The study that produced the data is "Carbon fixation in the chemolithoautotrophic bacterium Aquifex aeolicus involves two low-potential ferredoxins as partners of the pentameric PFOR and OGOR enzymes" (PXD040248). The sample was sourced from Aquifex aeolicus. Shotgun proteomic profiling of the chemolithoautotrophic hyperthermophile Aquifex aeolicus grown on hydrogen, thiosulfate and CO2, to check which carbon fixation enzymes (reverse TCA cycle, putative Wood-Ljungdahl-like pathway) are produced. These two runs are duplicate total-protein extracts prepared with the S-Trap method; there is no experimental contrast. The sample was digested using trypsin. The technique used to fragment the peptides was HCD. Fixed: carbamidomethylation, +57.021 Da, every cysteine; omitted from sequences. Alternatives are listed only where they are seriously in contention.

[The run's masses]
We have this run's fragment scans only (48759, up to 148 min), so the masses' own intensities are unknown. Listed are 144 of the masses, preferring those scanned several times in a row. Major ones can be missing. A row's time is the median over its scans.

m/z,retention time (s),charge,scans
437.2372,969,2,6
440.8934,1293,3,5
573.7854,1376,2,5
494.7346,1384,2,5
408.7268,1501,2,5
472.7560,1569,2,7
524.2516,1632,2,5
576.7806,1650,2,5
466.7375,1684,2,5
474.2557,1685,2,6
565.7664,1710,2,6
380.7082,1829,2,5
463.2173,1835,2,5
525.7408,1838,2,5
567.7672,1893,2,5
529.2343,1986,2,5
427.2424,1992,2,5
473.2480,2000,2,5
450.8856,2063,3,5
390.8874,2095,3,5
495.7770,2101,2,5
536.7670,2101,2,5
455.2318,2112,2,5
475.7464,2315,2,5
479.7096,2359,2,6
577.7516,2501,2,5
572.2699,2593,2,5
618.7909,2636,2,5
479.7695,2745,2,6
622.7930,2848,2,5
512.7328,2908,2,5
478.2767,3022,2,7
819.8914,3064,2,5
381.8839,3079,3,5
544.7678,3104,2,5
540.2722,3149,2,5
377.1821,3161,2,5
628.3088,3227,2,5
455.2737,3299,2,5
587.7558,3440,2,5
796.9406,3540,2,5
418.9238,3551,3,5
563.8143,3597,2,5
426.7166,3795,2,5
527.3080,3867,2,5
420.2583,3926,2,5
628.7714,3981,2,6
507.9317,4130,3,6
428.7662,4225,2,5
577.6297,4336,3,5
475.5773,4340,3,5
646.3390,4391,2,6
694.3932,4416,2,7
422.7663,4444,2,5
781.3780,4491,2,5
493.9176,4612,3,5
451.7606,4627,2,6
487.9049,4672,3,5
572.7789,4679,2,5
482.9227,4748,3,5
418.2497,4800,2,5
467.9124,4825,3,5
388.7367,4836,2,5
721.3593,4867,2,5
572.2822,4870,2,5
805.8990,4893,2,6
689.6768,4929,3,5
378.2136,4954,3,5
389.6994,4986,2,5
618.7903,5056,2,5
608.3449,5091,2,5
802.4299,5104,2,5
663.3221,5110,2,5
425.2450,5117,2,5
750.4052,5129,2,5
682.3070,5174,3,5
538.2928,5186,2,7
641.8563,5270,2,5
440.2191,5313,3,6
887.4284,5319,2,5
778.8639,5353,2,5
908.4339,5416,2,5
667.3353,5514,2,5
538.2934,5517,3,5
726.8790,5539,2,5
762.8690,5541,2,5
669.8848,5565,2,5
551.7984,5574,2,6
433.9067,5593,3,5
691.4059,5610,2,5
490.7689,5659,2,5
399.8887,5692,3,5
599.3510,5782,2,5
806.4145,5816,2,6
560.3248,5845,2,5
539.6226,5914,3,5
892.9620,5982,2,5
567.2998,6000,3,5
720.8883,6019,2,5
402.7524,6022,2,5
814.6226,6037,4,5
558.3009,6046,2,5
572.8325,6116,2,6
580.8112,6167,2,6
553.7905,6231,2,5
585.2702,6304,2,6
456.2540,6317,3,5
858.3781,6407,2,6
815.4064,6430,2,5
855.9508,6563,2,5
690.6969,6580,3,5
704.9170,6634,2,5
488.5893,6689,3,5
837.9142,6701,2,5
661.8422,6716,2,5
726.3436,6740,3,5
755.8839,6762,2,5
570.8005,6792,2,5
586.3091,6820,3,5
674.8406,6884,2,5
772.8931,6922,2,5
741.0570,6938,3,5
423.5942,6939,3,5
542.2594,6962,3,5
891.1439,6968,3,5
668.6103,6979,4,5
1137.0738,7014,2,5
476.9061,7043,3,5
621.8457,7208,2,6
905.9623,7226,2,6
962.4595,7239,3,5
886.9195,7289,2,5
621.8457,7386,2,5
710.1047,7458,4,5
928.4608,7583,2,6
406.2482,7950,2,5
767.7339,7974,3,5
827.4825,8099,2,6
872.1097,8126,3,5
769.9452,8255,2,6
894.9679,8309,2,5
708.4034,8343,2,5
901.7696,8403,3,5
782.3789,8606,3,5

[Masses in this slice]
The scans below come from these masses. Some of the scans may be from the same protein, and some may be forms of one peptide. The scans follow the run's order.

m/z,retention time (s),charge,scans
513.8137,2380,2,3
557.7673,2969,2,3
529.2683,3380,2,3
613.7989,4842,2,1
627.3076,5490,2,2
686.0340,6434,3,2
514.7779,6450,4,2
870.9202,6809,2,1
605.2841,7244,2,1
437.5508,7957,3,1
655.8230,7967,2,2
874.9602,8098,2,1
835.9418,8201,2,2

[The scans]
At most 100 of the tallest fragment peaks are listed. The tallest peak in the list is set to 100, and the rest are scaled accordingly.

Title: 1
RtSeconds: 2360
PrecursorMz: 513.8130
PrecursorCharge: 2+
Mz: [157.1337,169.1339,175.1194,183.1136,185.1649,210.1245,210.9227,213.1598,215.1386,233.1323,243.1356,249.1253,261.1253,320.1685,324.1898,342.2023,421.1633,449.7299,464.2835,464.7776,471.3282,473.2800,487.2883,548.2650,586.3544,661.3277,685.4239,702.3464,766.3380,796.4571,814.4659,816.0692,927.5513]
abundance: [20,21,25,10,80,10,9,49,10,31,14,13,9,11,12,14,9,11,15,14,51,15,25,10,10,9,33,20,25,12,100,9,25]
Peak assignments:
* 814.4659 = y7
* 185.1649 = a2
* 471.3282 = y4
* 213.1598 = b2
* 685.4239 = y6
* 927.5513 = y8
* 464.2835 = y8++
* 342.2023 = b3
* 243.1356 = internal LE
* 796.4571 = y7-H2O
* 324.1898 = b3-H2O
* 215.1386 = internal LE-CO
* 586.3544 = y5
Best candidate: VLEVDPVKK (99%)
Source protein: Sulfide dehydrogenase, flavoprotein subunit (fccB', O66600)

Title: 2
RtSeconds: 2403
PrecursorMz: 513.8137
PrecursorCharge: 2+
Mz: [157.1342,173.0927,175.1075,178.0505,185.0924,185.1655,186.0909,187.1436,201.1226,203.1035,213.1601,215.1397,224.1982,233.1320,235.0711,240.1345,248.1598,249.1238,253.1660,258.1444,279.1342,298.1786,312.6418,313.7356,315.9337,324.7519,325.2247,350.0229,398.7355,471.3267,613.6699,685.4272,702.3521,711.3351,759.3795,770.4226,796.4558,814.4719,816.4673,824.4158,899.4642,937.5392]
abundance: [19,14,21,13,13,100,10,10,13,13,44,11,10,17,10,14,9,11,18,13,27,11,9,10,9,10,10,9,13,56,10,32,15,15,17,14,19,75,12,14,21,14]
The same precursor as scan 1. Recurring here: that scan's b2, y4, y6 and y7.
Peak assignments:
* 185.1655 = a2
* 814.4719 = y7
* 471.3267 = y4
* 213.1601 = b2
* 685.4272 = y6
* 796.4558 = y7-H2O
* 398.7355 = y7-H2O++
* 325.2247 = internal PVK
Best candidate: VLEVDPVKK (90%)
Source protein: Sulfide dehydrogenase, flavoprotein subunit (fccB', O66600)

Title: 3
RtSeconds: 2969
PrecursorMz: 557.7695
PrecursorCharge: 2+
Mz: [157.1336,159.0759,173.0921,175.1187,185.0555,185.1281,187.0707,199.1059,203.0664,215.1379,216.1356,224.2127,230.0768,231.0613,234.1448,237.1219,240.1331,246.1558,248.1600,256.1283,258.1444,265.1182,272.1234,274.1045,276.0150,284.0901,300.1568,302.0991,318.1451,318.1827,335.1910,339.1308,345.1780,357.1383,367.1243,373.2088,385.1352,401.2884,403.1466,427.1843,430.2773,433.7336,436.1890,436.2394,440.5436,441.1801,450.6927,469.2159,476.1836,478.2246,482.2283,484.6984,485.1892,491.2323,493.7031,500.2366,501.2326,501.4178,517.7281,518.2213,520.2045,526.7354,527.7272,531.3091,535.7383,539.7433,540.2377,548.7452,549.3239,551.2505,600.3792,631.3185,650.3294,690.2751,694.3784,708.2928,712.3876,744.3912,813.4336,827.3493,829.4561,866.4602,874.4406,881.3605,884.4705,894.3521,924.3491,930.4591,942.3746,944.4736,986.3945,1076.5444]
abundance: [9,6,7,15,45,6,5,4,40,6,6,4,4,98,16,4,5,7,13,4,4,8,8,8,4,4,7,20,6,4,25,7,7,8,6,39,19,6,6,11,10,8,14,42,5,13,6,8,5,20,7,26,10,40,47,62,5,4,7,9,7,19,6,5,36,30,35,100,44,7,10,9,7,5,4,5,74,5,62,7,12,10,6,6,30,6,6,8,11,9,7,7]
Peak assignments:
* 231.0613 = b2
* 712.3876 = y6
* 813.4336 = y7
* 549.3239 = y5
* 436.2394 = y4
* 203.0664 = a2
* 884.4705 = y8
* 335.1910 = y3
* 302.0991 = b3
* 385.1352 = b4-H2O
* 248.1600 = y2
* 866.4602 = y8-H2O
* 433.7336 = y8-H2O++
* 274.1045 = a3
* 403.1466 = b4
* 531.3091 = y5-H2O
* 284.0901 = b3-H2O
* 694.3784 = y6-H2O
Best candidate: DDATYLTSTK (99%)
Source protein: Sulfide dehydrogenase, flavoprotein subunit (fccB', O66600)

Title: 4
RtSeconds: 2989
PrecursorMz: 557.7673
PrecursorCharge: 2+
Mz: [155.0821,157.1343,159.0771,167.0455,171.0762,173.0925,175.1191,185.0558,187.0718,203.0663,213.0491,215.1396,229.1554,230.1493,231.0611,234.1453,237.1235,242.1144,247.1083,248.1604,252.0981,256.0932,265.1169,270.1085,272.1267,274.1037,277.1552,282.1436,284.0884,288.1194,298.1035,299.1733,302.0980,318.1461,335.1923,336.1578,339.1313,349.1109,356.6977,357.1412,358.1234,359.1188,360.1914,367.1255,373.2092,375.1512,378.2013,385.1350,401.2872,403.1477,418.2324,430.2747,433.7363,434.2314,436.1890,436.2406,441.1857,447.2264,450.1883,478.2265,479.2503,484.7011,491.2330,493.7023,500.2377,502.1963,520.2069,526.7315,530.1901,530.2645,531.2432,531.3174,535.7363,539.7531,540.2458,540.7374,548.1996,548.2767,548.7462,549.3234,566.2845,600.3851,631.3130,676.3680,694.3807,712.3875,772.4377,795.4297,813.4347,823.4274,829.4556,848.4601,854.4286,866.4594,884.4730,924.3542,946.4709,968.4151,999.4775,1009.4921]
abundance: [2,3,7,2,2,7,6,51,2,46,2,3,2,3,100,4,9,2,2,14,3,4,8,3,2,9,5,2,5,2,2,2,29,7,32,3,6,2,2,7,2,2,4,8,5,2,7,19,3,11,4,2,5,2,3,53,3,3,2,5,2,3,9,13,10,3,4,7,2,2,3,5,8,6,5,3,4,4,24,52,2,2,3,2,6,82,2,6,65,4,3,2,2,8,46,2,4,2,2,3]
Same precursor as scan 3 and at about the same time. The peaks in common include that scan's b4, y2, y3, y4, y5, y6, y7 and y8.
Peak assignments:
* 231.0611 = b2
* 712.3875 = y6
* 813.4347 = y7
* 436.2406 = y4
* 549.3234 = y5
* 884.4730 = y8
* 203.0663 = a2
* 335.1923 = y3
* 302.0980 = b3
* 385.1350 = b4-H2O
* 248.1604 = y2
* 403.1477 = b4
* 274.1037 = a3
* 237.1235 = internal TY-CO
* 866.4594 = y8-H2O
* 265.1169 = internal TY
* 173.0925 = internal AT
* 318.1461 = internal ATY-H2O
* 159.0771 = internal DA-CO
* 378.2013 = internal TYL
* 694.3807 = y6-H2O
* 795.4297 = y7-H2O
* 531.3174 = y5-H2O
* 277.1552 = internal YL
* 433.7363 = y8-H2O++
* 284.0884 = b3-H2O
* 418.2324 = y4-H2O
* 548.1996 = b5-H2O
* 360.1914 = internal TYL-H2O
* 270.1085 = internal DAT-H2O
* 230.1493 = y2-H2O
* 215.1396 = internal LT
* 336.1578 = internal ATY
* 356.6977 = y6++
* 247.1083 = internal TY-H2O
* 187.0718 = internal DA
* 288.1194 = internal DAT
* 479.2503 = internal TYLT
* 213.0491 = b2-H2O
* 155.0821 = internal AT-H2O
* 968.4151 = b9
* 375.1512 = a4
* 434.2314 = y8-NH3++
Best candidate: DDATYLTSTK (99%)
Source protein: Sulfide dehydrogenase, flavoprotein subunit (fccB', O66600)

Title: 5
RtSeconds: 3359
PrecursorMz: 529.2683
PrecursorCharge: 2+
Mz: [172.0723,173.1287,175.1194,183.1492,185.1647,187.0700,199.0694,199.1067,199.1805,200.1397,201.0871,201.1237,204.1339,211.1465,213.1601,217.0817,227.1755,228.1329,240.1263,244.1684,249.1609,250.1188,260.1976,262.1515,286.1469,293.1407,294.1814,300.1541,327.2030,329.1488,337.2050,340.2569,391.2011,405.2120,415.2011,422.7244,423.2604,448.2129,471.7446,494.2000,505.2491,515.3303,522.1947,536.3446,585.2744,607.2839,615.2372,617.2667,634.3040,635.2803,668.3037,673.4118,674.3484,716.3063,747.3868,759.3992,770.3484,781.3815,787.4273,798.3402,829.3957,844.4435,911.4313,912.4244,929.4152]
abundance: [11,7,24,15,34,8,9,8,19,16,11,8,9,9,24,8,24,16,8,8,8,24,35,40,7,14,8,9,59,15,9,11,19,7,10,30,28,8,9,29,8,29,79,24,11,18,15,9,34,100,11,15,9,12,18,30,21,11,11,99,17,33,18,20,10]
Peak assignments:
* 635.2803 = b6
* 798.3402 = b7
* 522.1947 = b5
* 260.1976 = y2
* 494.2000 = a5
* 423.2604 = y3
* 536.3446 = y4
* 770.3484 = a7
* 607.2839 = a6
* 911.4313 = b8
* 673.4118 = y5
* 337.2050 = y5++
* 617.2667 = b6-H2O
Best candidate: (-17.03)-QGSEHLYLK (99%)
Source protein: Sulfide dehydrogenase, flavoprotein subunit (fccB', O66600)

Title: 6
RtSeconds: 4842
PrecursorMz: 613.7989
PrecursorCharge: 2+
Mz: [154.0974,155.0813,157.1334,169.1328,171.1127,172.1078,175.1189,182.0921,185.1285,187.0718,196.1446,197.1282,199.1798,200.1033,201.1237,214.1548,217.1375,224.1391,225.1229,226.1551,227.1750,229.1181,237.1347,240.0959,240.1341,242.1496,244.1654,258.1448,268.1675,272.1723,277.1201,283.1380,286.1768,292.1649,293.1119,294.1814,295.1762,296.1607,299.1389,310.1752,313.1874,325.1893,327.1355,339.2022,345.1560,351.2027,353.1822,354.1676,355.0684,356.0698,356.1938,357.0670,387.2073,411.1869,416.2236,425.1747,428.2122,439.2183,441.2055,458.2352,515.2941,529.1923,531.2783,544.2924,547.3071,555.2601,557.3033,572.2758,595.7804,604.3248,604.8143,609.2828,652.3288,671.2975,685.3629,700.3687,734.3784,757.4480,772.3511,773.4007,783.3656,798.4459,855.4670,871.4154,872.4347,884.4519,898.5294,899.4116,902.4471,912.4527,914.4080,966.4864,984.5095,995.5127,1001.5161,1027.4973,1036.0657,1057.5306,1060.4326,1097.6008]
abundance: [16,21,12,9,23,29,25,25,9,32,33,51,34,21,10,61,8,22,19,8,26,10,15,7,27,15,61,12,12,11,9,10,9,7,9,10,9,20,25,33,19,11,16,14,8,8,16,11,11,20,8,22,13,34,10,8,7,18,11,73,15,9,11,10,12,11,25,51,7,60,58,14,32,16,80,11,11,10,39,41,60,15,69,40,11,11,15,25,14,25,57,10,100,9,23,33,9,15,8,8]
Peak assignments:
* 783.3656 = y6
* 914.4080 = y7
* 1027.4973 = y8
* 310.1752 = y2
* 652.3288 = y5
* 172.1078 = a2
* 182.0921 = b2-H2O
* 899.4116 = b8-H2O
* 200.1033 = b2
* 296.1607 = b3-NH3
* 313.1874 = b3
* 439.2183 = y3
* 671.2975 = b6-H2O
* 295.1762 = b3-H2O
* 292.1649 = y2-H2O
Best candidate: QAIMMNVEYK (99%)
Source protein: Sulfide dehydrogenase, flavoprotein subunit (fccB', O66600)
Another precursor seems to contribute: QIEGLLNPGER, 2+, precursor 613.33. Ions: y1 175.1189, b2 242.1496, b4 428.2122, y4 458.2352, y5 572.2758, y6 685.3629, y7 798.4459, y8 855.4670, y9 984.5095, y10 1097.6008

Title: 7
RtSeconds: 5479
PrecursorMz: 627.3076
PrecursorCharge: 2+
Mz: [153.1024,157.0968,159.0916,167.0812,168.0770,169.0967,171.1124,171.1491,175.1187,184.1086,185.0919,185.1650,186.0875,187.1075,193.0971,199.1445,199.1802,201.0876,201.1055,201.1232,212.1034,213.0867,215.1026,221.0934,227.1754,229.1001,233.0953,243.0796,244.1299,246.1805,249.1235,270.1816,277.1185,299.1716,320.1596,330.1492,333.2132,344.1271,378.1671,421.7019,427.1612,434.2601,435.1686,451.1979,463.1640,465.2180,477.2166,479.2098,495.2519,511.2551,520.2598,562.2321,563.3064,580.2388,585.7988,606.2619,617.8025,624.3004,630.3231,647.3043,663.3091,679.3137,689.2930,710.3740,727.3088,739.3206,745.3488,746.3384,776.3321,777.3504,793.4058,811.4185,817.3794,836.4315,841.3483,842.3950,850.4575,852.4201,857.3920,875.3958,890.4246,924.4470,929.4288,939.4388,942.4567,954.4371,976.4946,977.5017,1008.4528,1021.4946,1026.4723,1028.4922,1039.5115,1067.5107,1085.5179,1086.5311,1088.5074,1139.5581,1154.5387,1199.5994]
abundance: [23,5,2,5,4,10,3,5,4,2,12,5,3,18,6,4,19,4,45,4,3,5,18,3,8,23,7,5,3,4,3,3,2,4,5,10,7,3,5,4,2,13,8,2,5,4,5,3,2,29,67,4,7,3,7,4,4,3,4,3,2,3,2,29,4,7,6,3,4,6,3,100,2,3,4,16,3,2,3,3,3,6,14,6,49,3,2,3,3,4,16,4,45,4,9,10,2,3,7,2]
Peak assignments:
* 811.4185 = y7
* 520.2598 = y9++
* 942.4567 = y8
* 201.1055 = internal PM-CO
* 1039.5115 = y9
* 511.2551 = y9-H2O++
* 710.3740 = y6
* 229.1001 = internal PM
* 187.1075 = a2
* 215.1026 = b2
* 434.2601 = y4
* 185.0919 = internal DP-CO
* 330.1492 = internal PMT
* 563.3064 = y5
* 233.0953 = internal MT
* 1154.5387 = y10
* 333.2132 = y3
* 924.4470 = y8-H2O
* 213.0867 = internal DP
* 477.2166 = internal PMTF
* 378.1671 = internal TFE
* 606.2619 = internal PMTFE
* 246.1805 = y2
* 1021.4946 = y9-H2O
* 793.4058 = y7-H2O
* 344.1271 = internal DPM
* 249.1235 = internal TF
* 479.2098 = internal TFET
* 277.1185 = internal FE
Best candidate: VDPMTFETSVK (99%)
Source protein: Sulfide dehydrogenase, flavoprotein subunit (fccB', O66600)
Another precursor seems to contribute: EMGYVVIGVSPDSTASHK, 3+, precursor 626.31. Ions: b5 580.2388, y6 630.3231, b6 679.3137, y7 745.3488, y8 842.3950, y9 929.4288, y11 1085.5179

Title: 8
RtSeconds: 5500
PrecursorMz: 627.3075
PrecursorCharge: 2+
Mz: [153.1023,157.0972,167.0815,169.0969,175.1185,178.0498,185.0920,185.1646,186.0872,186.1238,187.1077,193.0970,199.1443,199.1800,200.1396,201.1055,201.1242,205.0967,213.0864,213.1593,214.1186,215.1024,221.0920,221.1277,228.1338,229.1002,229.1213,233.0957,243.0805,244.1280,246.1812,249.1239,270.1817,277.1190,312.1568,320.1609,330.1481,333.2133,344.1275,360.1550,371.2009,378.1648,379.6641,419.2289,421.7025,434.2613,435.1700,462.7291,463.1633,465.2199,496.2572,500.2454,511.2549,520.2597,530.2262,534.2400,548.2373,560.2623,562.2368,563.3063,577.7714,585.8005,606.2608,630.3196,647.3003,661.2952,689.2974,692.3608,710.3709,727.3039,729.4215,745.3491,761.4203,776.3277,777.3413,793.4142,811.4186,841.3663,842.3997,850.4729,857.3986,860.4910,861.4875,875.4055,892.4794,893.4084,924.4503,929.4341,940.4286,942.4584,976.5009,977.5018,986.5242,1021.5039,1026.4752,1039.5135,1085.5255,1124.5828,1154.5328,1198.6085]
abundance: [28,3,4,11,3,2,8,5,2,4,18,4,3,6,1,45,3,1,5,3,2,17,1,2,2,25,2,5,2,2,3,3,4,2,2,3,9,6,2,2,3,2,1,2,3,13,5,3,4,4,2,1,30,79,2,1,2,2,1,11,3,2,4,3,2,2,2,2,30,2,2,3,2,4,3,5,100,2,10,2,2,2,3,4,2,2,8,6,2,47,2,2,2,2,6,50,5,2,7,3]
The same precursor as scan 7 and at about the same time. Recurring here: that scan's y4, y5, y6, y7, y8, y9, y9++ and y10.
Peak assignments:
* 811.4186 = y7
* 520.2597 = y9++
* 1039.5135 = y9
* 942.4584 = y8
* 201.1055 = internal PM-CO
* 710.3709 = y6
* 511.2549 = y9-H2O++
* 229.1002 = internal PM
* 187.1077 = a2
* 215.1024 = b2
* 434.2613 = y4
* 563.3063 = y5
* 330.1481 = internal PMT
* 185.0920 = internal DP-CO
* 924.4503 = y8-H2O
* 1154.5328 = y10
* 333.2133 = y3
* 233.0957 = internal MT
* 793.4142 = y7-H2O
* 213.0864 = internal DP
* 606.2608 = internal PMTFE
* 462.7291 = y8-H2O++
* 577.7714 = y10++
* 246.1812 = y2
* 249.1239 = internal TF
* 378.1648 = internal TFE
* 344.1275 = internal DPM
* 1021.5039 = y9-H2O
* 312.1568 = b3
* 277.1190 = internal FE
* 360.1550 = internal TFE-H2O
* 692.3608 = y6-H2O
* 221.1277 = internal TF-CO
Best candidate: VDPMTFETSVK (99%)
Source protein: Sulfide dehydrogenase, flavoprotein subunit (fccB', O66600)

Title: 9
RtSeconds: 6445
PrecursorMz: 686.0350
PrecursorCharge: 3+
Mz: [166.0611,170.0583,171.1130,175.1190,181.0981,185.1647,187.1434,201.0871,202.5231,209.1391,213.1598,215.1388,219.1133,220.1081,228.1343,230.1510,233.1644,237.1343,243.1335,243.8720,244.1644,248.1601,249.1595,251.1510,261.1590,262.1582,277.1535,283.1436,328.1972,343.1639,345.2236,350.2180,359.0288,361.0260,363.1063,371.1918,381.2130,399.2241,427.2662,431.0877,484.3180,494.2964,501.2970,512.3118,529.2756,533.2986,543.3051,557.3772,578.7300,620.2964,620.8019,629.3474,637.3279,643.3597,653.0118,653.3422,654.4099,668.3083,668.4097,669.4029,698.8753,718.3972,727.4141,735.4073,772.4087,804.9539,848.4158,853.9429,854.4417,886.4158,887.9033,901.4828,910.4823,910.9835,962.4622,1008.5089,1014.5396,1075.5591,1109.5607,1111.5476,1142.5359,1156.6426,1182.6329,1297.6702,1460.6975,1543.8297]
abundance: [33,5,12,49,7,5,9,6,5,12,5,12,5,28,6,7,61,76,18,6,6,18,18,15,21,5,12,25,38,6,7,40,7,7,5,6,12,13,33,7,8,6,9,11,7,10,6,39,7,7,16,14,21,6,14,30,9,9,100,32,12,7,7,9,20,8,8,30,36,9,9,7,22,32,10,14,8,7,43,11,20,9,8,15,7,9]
Peak assignments:
* 237.1343 = b2
* 350.2180 = b3
* 854.4417 = y14++ isotope
* 910.9835 = y15++ isotope
* 653.3422 = y16+++ isotope
* 853.9429 = y14++
* 910.4823 = y15++
* 772.4087 = y13++
* 248.1601 = y2
* 1297.6702 = y11
* 653.0118 = y16+++
* 209.1391 = a2
* 698.8753 = y12++
* 654.4099 = y6
* 1182.6329 = y10
* 230.1510 = y2-H2O
* 901.4828 = y15-H2O++
Best candidate: VHLYFVDENERPPVLTK (99%)
Source protein: Sulfide dehydrogenase, flavoprotein subunit (fccB', O66600)

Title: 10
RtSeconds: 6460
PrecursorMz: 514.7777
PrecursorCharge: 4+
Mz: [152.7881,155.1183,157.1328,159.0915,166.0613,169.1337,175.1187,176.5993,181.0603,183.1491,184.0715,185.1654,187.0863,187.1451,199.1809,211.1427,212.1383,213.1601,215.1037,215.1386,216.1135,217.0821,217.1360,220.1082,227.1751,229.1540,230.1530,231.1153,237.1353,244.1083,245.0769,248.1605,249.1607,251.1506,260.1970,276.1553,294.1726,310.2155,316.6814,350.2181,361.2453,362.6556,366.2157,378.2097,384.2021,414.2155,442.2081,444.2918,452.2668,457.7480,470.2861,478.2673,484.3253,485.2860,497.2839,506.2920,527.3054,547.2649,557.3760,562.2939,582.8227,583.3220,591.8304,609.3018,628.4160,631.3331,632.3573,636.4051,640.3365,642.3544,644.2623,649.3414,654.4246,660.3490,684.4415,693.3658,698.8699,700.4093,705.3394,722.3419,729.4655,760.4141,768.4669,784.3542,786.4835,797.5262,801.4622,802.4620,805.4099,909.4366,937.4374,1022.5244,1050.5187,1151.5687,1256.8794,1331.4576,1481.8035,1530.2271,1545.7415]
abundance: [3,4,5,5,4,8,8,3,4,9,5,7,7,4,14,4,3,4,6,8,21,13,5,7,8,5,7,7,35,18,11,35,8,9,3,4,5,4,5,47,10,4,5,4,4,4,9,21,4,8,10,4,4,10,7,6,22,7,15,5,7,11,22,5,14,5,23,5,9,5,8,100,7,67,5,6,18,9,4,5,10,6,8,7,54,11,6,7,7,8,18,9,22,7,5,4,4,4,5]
Same neutral mass as scan 9, at another charge and at about the same time. The peaks in common include scan 9's b2, b3, y2, y6 and y12++.
Peak assignments:
* 649.3414 = y11++
* 660.3490 = b5
* 350.2181 = b3
* 248.1605 = y2
* 237.1353 = b2
* 632.3573 = a5
* 591.8304 = y10++
* 527.3054 = y9++
* 698.8699 = y12++
* 557.3760 = y5
* 583.3220 = y10-NH3++
* 361.2453 = y3
* 470.2861 = y8++
* 640.3365 = y11-H2O++
* 582.8227 = y10-H2O++
* 654.4246 = y6
* 230.1530 = y2-H2O
* 636.4051 = y6-H2O
* 414.2155 = internal HLY
* 310.2155 = internal PVL
Best candidate: VHLYFVDENERPPVLTK (99%)
Source protein: Sulfide dehydrogenase, flavoprotein subunit (fccB', O66600)

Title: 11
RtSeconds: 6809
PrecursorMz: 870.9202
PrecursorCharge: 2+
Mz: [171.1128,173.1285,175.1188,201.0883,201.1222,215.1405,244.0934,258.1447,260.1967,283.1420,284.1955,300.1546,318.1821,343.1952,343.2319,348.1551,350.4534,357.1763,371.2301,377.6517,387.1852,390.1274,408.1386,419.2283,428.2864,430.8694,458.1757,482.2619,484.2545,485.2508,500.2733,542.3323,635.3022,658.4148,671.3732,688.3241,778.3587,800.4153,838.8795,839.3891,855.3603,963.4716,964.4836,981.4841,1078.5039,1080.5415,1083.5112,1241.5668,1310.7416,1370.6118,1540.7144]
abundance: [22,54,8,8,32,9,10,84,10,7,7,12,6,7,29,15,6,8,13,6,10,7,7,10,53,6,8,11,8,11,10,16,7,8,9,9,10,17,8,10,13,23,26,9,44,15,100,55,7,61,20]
Peak assignments:
* 258.1447 = b3
* 1370.6118 = y11
* 1241.5668 = y10
* 173.1285 = a2
* 428.2864 = y4
* 1078.5039 = y9
* 201.1222 = b2
* 343.2319 = a4
* 964.4836 = y8 isotope
* 963.4716 = y8
* 171.1128 = internal LG
* 1540.7144 = y13
* 800.4153 = y7
* 542.3323 = y5
* 371.2301 = b4
* 300.1546 = internal GIE
* 482.2619 = b5-H2O
* 244.0934 = internal EN
* 778.3587 = b7
* 500.2733 = b5
* 260.1967 = y2
* 671.3732 = y6
* 283.1420 = internal NPA
* 390.1274 = internal EYD-H2O
* 408.1386 = internal EYD
* 284.1955 = internal LGI
Best candidate: SLGIEYDYEENPALK (99%)
Source protein: Sulfide dehydrogenase, flavoprotein subunit (fccB', O66600)

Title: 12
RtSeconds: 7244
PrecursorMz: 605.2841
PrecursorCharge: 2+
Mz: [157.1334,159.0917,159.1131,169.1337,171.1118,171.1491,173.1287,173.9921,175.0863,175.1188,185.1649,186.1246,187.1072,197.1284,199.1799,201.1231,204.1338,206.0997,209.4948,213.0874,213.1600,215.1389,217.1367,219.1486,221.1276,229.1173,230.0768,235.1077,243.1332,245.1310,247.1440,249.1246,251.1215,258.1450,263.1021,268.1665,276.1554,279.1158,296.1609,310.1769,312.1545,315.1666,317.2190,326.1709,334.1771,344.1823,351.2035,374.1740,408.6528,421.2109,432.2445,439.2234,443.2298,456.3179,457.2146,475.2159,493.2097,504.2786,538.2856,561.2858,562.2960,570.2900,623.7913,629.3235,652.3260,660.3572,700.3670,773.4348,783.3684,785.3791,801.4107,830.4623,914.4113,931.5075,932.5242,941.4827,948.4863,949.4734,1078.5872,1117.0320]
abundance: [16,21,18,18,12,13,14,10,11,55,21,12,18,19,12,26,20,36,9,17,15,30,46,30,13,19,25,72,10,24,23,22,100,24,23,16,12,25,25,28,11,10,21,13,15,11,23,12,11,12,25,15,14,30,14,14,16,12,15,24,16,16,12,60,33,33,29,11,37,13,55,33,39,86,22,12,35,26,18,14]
Relative to scan 6, this peptide measures about 17.03 Da lighter. Recurring here: that scan's y2, y3, y5, y6 and y7. Shifted by that mass: that scan's b3 to 296.1609.
Peak assignments:
* 914.4113 = y7
* 783.3684 = y6
* 652.3260 = y5
* 310.1769 = y2
* 296.1609 = b3
* 268.1665 = a3
* 538.2856 = y4
* 439.2234 = y3
* 421.2109 = y3-H2O
Best candidate: (-17.03)-QAIMMNVEYK (90%)
Source protein: Sulfide dehydrogenase, flavoprotein subunit (fccB', O66600)
Another precursor seems to contribute: MFTGLVEDLGK, 2+, precursor 605.31. Ions: y2 204.1338, b2 279.1158, y3 317.2190, y4 432.2445, y5 561.2858, y6 660.3572, y8 830.4623, y9 931.5075

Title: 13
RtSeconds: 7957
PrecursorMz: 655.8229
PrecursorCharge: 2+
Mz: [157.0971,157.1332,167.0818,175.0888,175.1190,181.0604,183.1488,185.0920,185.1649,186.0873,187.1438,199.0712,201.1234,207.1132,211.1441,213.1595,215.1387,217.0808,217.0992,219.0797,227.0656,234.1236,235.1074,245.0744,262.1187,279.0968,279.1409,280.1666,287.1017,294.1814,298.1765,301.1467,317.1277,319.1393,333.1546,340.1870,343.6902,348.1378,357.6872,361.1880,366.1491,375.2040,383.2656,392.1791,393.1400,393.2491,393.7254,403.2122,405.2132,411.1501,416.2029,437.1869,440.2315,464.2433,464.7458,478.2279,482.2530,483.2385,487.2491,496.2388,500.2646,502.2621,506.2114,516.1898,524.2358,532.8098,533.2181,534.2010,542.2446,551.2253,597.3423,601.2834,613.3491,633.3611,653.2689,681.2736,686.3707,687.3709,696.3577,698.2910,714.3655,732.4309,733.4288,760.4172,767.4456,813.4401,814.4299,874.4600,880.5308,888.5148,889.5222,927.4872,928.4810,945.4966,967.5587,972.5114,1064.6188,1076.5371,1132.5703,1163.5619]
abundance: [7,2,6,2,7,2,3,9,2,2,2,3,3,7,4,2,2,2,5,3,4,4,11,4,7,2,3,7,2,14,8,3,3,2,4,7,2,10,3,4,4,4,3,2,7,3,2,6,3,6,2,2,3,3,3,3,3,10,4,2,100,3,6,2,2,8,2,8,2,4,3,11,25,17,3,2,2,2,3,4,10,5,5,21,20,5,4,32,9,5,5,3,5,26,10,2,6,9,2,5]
Peak assignments:
* 500.2646 = y4
* 874.4600 = y7
* 945.4966 = y8
* 613.3491 = y5
* 760.4172 = y6
* 235.1074 = b2
* 483.2385 = y4-NH3
* 348.1378 = b3-H2O
* 1076.5371 = y9
* 534.2010 = b5-NH3
* 262.1187 = internal NF
* 207.1132 = a2
* 175.1190 = y1
* 403.2122 = y3
* 1163.5619 = y10
* 217.0992 = b2-H2O
* 551.2253 = b5
* 234.1236 = internal NF-CO
* 698.2910 = b6
* 366.1491 = b3
* 375.2040 = internal NFI
* 333.1546 = internal ANF
* 211.1441 = internal IP
* 317.1277 = internal MAN
* 183.1488 = internal IP-CO
* 482.2530 = y4-H2O
* 219.0797 = internal SM
* 437.1869 = b4
* 681.2736 = b6-NH3
* 533.2181 = b5-H2O
* 186.0873 = internal AN
Best candidate: FSMANFIPPMR (99%)
Source protein: Sulfide dehydrogenase, flavoprotein subunit (fccB', O66600)
Another precursor seems to contribute: EDPSLIGGFVFK, 2+, precursor 654.85. Ions: b2 245.0744, y2 294.1814, y3 393.2491, b5 542.2446, y5 597.3423, y7 767.4456, y8 880.5308, y9 967.5587, y10 1064.6188

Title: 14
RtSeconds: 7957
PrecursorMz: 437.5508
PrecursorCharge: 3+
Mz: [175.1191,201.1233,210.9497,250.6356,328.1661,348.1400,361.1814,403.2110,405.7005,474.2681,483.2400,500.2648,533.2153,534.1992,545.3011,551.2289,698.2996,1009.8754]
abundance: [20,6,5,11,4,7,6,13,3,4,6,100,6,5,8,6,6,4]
The same neutral mass as scan 13, at another charge and at about the same time. Shared peaks include scan 13's b5, b6, y1, y3 and y4.
Peak assignments:
* 500.2648 = y4
* 175.1191 = y1
* 403.2110 = y3
* 250.6356 = y4++
* 348.1400 = b3-H2O
* 551.2289 = b5
* 483.2400 = y4-NH3
* 698.2996 = b6
* 533.2153 = b5-H2O
* 534.1992 = b5-NH3
Best candidate: FSMANFIPPMR (99%)
Source protein: Sulfide dehydrogenase, flavoprotein subunit (fccB', O66600)

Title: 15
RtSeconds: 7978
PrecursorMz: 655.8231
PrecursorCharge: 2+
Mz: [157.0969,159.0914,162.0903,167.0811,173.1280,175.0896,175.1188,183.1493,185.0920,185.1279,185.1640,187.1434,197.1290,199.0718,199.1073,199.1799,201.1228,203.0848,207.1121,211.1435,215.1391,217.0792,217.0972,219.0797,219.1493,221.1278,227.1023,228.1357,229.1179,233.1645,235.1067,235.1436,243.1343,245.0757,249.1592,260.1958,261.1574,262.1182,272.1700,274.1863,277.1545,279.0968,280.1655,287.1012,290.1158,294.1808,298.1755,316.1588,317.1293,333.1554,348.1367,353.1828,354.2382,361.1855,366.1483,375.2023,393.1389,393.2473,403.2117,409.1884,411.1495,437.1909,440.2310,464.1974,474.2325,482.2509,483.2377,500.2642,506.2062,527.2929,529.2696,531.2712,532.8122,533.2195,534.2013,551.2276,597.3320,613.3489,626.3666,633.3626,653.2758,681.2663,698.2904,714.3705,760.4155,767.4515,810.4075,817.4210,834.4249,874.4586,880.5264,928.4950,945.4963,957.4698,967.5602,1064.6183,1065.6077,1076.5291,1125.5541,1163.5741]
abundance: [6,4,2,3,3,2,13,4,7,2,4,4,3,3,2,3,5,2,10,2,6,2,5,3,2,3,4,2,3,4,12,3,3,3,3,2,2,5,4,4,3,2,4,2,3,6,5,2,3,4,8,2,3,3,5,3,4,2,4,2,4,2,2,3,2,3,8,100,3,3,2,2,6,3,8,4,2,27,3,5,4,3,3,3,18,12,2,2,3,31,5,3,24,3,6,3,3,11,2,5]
The same precursor as scan 13 and at about the same time. Shared peaks include scan 13's y3, y4, y5, y6, y7, y8, y9 and y10.
Peak assignments:
* 500.2642 = y4
* 874.4586 = y7
* 613.3489 = y5
* 945.4963 = y8
* 760.4155 = y6
* 175.1188 = y1
* 235.1067 = b2
* 1076.5291 = y9
* 207.1121 = a2
* 348.1367 = b3-H2O
* 483.2377 = y4-NH3
* 534.2013 = b5-NH3
* 262.1182 = internal NF
* 217.0972 = b2-H2O
* 1163.5741 = y10
* 366.1483 = b3
* 233.1645 = internal FI-CO
* 403.2117 = y3
* 551.2276 = b5
* 333.1554 = internal ANF
* 183.1493 = internal IP-CO
* 375.2023 = internal NFI
* 698.2904 = b6
* 681.2663 = b6-NH3
* 219.0797 = internal SM
* 533.2195 = b5-H2O
* 464.1974 = internal MANF
* 290.1158 = internal SMA
* 482.2509 = y4-H2O
* 317.1293 = internal MAN
* 261.1574 = internal FI
* 175.0896 = internal MA-CO
* 203.0848 = internal MA
* 211.1435 = internal IP
Best candidate: FSMANFIPPMR (99%)
Source protein: Sulfide dehydrogenase, flavoprotein subunit (fccB', O66600)
Another precursor seems to contribute: EDPSLIGGFVFK, 2+, precursor 654.85. Ions: b2 245.0757, y2 294.1808, y3 393.2473, y8 880.5264, y9 967.5602, y10 1064.6183

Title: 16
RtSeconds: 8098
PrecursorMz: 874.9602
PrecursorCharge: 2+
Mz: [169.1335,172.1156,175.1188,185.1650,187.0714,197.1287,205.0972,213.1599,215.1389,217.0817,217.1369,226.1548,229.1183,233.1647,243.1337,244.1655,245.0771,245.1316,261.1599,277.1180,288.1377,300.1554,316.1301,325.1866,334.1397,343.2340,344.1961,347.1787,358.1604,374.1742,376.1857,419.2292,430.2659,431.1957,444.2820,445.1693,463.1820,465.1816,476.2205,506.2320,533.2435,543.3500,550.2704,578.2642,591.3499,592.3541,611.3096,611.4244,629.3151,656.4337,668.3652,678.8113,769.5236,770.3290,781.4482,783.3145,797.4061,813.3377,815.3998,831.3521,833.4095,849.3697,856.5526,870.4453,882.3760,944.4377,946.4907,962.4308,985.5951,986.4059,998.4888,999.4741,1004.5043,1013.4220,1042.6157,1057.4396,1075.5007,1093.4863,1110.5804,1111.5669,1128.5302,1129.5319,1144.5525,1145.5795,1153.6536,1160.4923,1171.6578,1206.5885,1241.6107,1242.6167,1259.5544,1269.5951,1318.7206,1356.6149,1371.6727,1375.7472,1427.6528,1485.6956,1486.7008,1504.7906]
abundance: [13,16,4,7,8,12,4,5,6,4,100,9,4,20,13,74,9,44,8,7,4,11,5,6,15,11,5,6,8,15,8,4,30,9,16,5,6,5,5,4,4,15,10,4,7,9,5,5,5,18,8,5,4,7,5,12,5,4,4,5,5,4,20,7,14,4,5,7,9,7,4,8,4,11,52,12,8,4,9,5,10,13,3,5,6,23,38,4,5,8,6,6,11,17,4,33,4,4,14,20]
Peak assignments:
* 217.1369 = a2
* 244.1655 = y2
* 1042.6157 = y10
* 245.1316 = b2
* 1171.6578 = y11
* 1375.7472 = y13
* 430.2659 = y4
* 1504.7906 = y14
* 856.5526 = y8
* 656.4337 = y6
* 543.3500 = y5
* 334.1397 = internal EGF
* 374.1742 = b3
* 169.1335 = internal VP-CO
* 243.1337 = internal LE
* 197.1287 = internal VP
* 1318.7206 = y12
* 300.1554 = internal LEG
* 343.2340 = y3
* 550.2704 = a5
* 985.5951 = y9
* 431.1957 = b4
* 226.1548 = y2-H2O
* 187.0714 = internal EG
* 277.1180 = internal FE
* 463.1820 = internal EGFE
* 215.1389 = internal LE-CO
* 1153.6536 = y11-H2O
* 316.1301 = internal EGF-H2O
* 578.2642 = b5
* 769.5236 = y7
* 205.0972 = internal GF
* 1093.4863 = b10
* 217.0817 = internal ES
Best candidate: MLEGFEGESILISVPK (99%)
Source protein: Sulfide dehydrogenase, flavoprotein subunit (fccB', O66600)

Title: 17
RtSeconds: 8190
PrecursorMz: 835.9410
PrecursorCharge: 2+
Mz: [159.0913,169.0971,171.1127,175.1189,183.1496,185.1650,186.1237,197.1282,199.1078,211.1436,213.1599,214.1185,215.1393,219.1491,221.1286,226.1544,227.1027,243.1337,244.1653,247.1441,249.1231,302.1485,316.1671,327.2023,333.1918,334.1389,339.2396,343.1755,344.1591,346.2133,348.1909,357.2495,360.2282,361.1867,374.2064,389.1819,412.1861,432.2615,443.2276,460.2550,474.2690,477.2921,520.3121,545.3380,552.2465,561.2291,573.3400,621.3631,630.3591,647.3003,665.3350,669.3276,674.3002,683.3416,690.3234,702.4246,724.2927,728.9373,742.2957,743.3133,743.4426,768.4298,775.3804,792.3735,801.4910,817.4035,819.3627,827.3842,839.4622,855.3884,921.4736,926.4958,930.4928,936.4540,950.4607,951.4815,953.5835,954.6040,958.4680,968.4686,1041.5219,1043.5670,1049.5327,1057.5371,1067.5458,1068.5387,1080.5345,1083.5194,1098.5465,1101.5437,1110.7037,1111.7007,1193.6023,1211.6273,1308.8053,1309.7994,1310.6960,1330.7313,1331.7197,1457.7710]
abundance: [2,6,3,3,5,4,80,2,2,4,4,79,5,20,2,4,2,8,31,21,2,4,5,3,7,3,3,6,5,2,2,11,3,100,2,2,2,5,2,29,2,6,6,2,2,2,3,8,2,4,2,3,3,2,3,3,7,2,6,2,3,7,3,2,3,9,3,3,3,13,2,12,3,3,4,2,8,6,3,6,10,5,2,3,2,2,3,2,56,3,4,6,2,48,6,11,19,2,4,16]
Peak assignments:
* 361.1867 = b3
* 186.1237 = a2
* 214.1185 = b2
* 1098.5465 = y10
* 1211.6273 = y11
* 244.1653 = y2
* 460.2550 = b4
* 247.1441 = internal VF
* 219.1491 = internal VF-CO
* 1310.6960 = y12
* 1457.7710 = y13
* 926.4958 = y8
* 357.2495 = y3
* 1041.5219 = y9
* 621.3631 = y5
* 768.4298 = y6
* 333.1918 = a3
* 520.3121 = y4
* 343.1755 = b3-H2O
* 344.1591 = b3-NH3
* 183.1496 = internal LP-CO
* 432.2615 = a4
* 185.1650 = internal VI-CO
* 226.1544 = y2-H2O
* 211.1436 = internal LP
* 213.1599 = internal VI
* 839.4622 = y7
* 573.3400 = b5
* 171.1127 = internal IG
* 339.2396 = y3-H2O
* 1080.5345 = y10-H2O
* 360.2282 = internal FVI
* 249.1231 = internal FT
* 443.2276 = b4-NH3
* 630.3591 = b6
* 346.2133 = internal VFV
* 412.1861 = internal FTY
* 374.2064 = internal YLP
* 221.1286 = internal FT-CO
Best candidate: NVFVIGDSAFTYLPK (99%)
Source protein: Sulfide dehydrogenase, flavoprotein subunit (fccB', O66600)

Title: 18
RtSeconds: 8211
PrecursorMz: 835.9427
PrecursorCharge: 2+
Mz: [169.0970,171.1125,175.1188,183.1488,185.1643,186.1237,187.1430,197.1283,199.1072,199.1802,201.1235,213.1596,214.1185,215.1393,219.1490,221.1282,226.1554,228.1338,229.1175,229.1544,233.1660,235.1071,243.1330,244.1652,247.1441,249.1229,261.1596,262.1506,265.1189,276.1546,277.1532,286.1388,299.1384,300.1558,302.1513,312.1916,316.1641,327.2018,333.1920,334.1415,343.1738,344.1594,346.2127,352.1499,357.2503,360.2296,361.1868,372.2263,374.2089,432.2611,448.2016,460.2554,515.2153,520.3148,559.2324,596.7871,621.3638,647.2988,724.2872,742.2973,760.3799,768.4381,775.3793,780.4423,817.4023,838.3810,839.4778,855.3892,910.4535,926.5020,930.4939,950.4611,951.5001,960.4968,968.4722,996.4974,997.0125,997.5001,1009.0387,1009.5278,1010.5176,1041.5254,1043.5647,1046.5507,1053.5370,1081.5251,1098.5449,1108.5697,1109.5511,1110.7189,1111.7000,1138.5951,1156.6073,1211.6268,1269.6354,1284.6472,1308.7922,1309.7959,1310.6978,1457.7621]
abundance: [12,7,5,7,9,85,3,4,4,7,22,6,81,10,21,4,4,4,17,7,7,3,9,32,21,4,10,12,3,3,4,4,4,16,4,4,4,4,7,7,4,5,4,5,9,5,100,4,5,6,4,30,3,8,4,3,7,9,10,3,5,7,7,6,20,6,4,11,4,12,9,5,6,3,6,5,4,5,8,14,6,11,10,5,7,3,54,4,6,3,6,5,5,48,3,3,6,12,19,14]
The same precursor as scan 17 and at about the same time. Shared peaks include scan 17's y5, y6, y8, y9, y10, y11, y12 and y13.
Peak assignments:
* 361.1868 = b3
* 186.1237 = a2
* 214.1185 = b2
* 1098.5449 = y10
* 1211.6268 = y11
* 244.1652 = y2
* 460.2554 = b4
* 247.1441 = internal VF
* 219.1490 = internal VF-CO
* 1310.6978 = y12
* 1457.7621 = y13
* 926.5020 = y8
* 1041.5254 = y9
* 357.2503 = y3
* 185.1643 = internal VI-CO
* 520.3148 = y4
* 621.3638 = y5
* 768.4381 = y6
* 333.1920 = a3
* 171.1125 = internal IG
* 213.1596 = internal VI
* 432.2611 = a4
* 344.1594 = b3-NH3
* 374.2089 = internal YLP
* 360.2296 = internal FVI
* 226.1554 = y2-H2O
* 249.1229 = internal FT
* 277.1532 = internal YL
* 343.1738 = b3-H2O
* 346.2127 = internal VFV
* 286.1388 = internal IGD
* 221.1282 = internal FT-CO
* 265.1189 = internal TY
* 1081.5251 = y10-NH3
Best candidate: NVFVIGDSAFTYLPK (99%)
Source protein: Sulfide dehydrogenase, flavoprotein subunit (fccB', O66600)

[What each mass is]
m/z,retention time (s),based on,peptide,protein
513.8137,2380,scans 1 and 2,VLEVDPVKK,fccB'
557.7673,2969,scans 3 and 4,DDATYLTSTK,fccB'
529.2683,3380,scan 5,(-17.03)-QGSEHLYLK,fccB'
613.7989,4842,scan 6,QAIMMNVEYK,fccB'
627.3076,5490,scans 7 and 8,VDPMTFETSVK,fccB'
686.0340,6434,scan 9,VHLYFVDENERPPVLTK,fccB'
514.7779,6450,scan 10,VHLYFVDENERPPVLTK,fccB'
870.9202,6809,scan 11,SLGIEYDYEENPALK,fccB'
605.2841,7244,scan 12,(-17.03)-QAIMMNVEYK,fccB'
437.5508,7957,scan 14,FSMANFIPPMR,fccB'
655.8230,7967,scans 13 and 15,FSMANFIPPMR,fccB'
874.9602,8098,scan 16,MLEGFEGESILISVPK,fccB'
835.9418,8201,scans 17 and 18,NVFVIGDSAFTYLPK,fccB'

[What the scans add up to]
- Scans 1, 2, 3, 4, 5, 6, 7, 8, 9, 10, 11, 12, 13, 14, 15, 16, 17 and 18: 10 peptides of Sulfide dehydrogenase, flavoprotein subunit (fccB', O66600). These scans cover residues 136-150, 162-170, 172-187, 214-230, 242-260, 271-281, 301-326 and 369-378 of its 417 residues.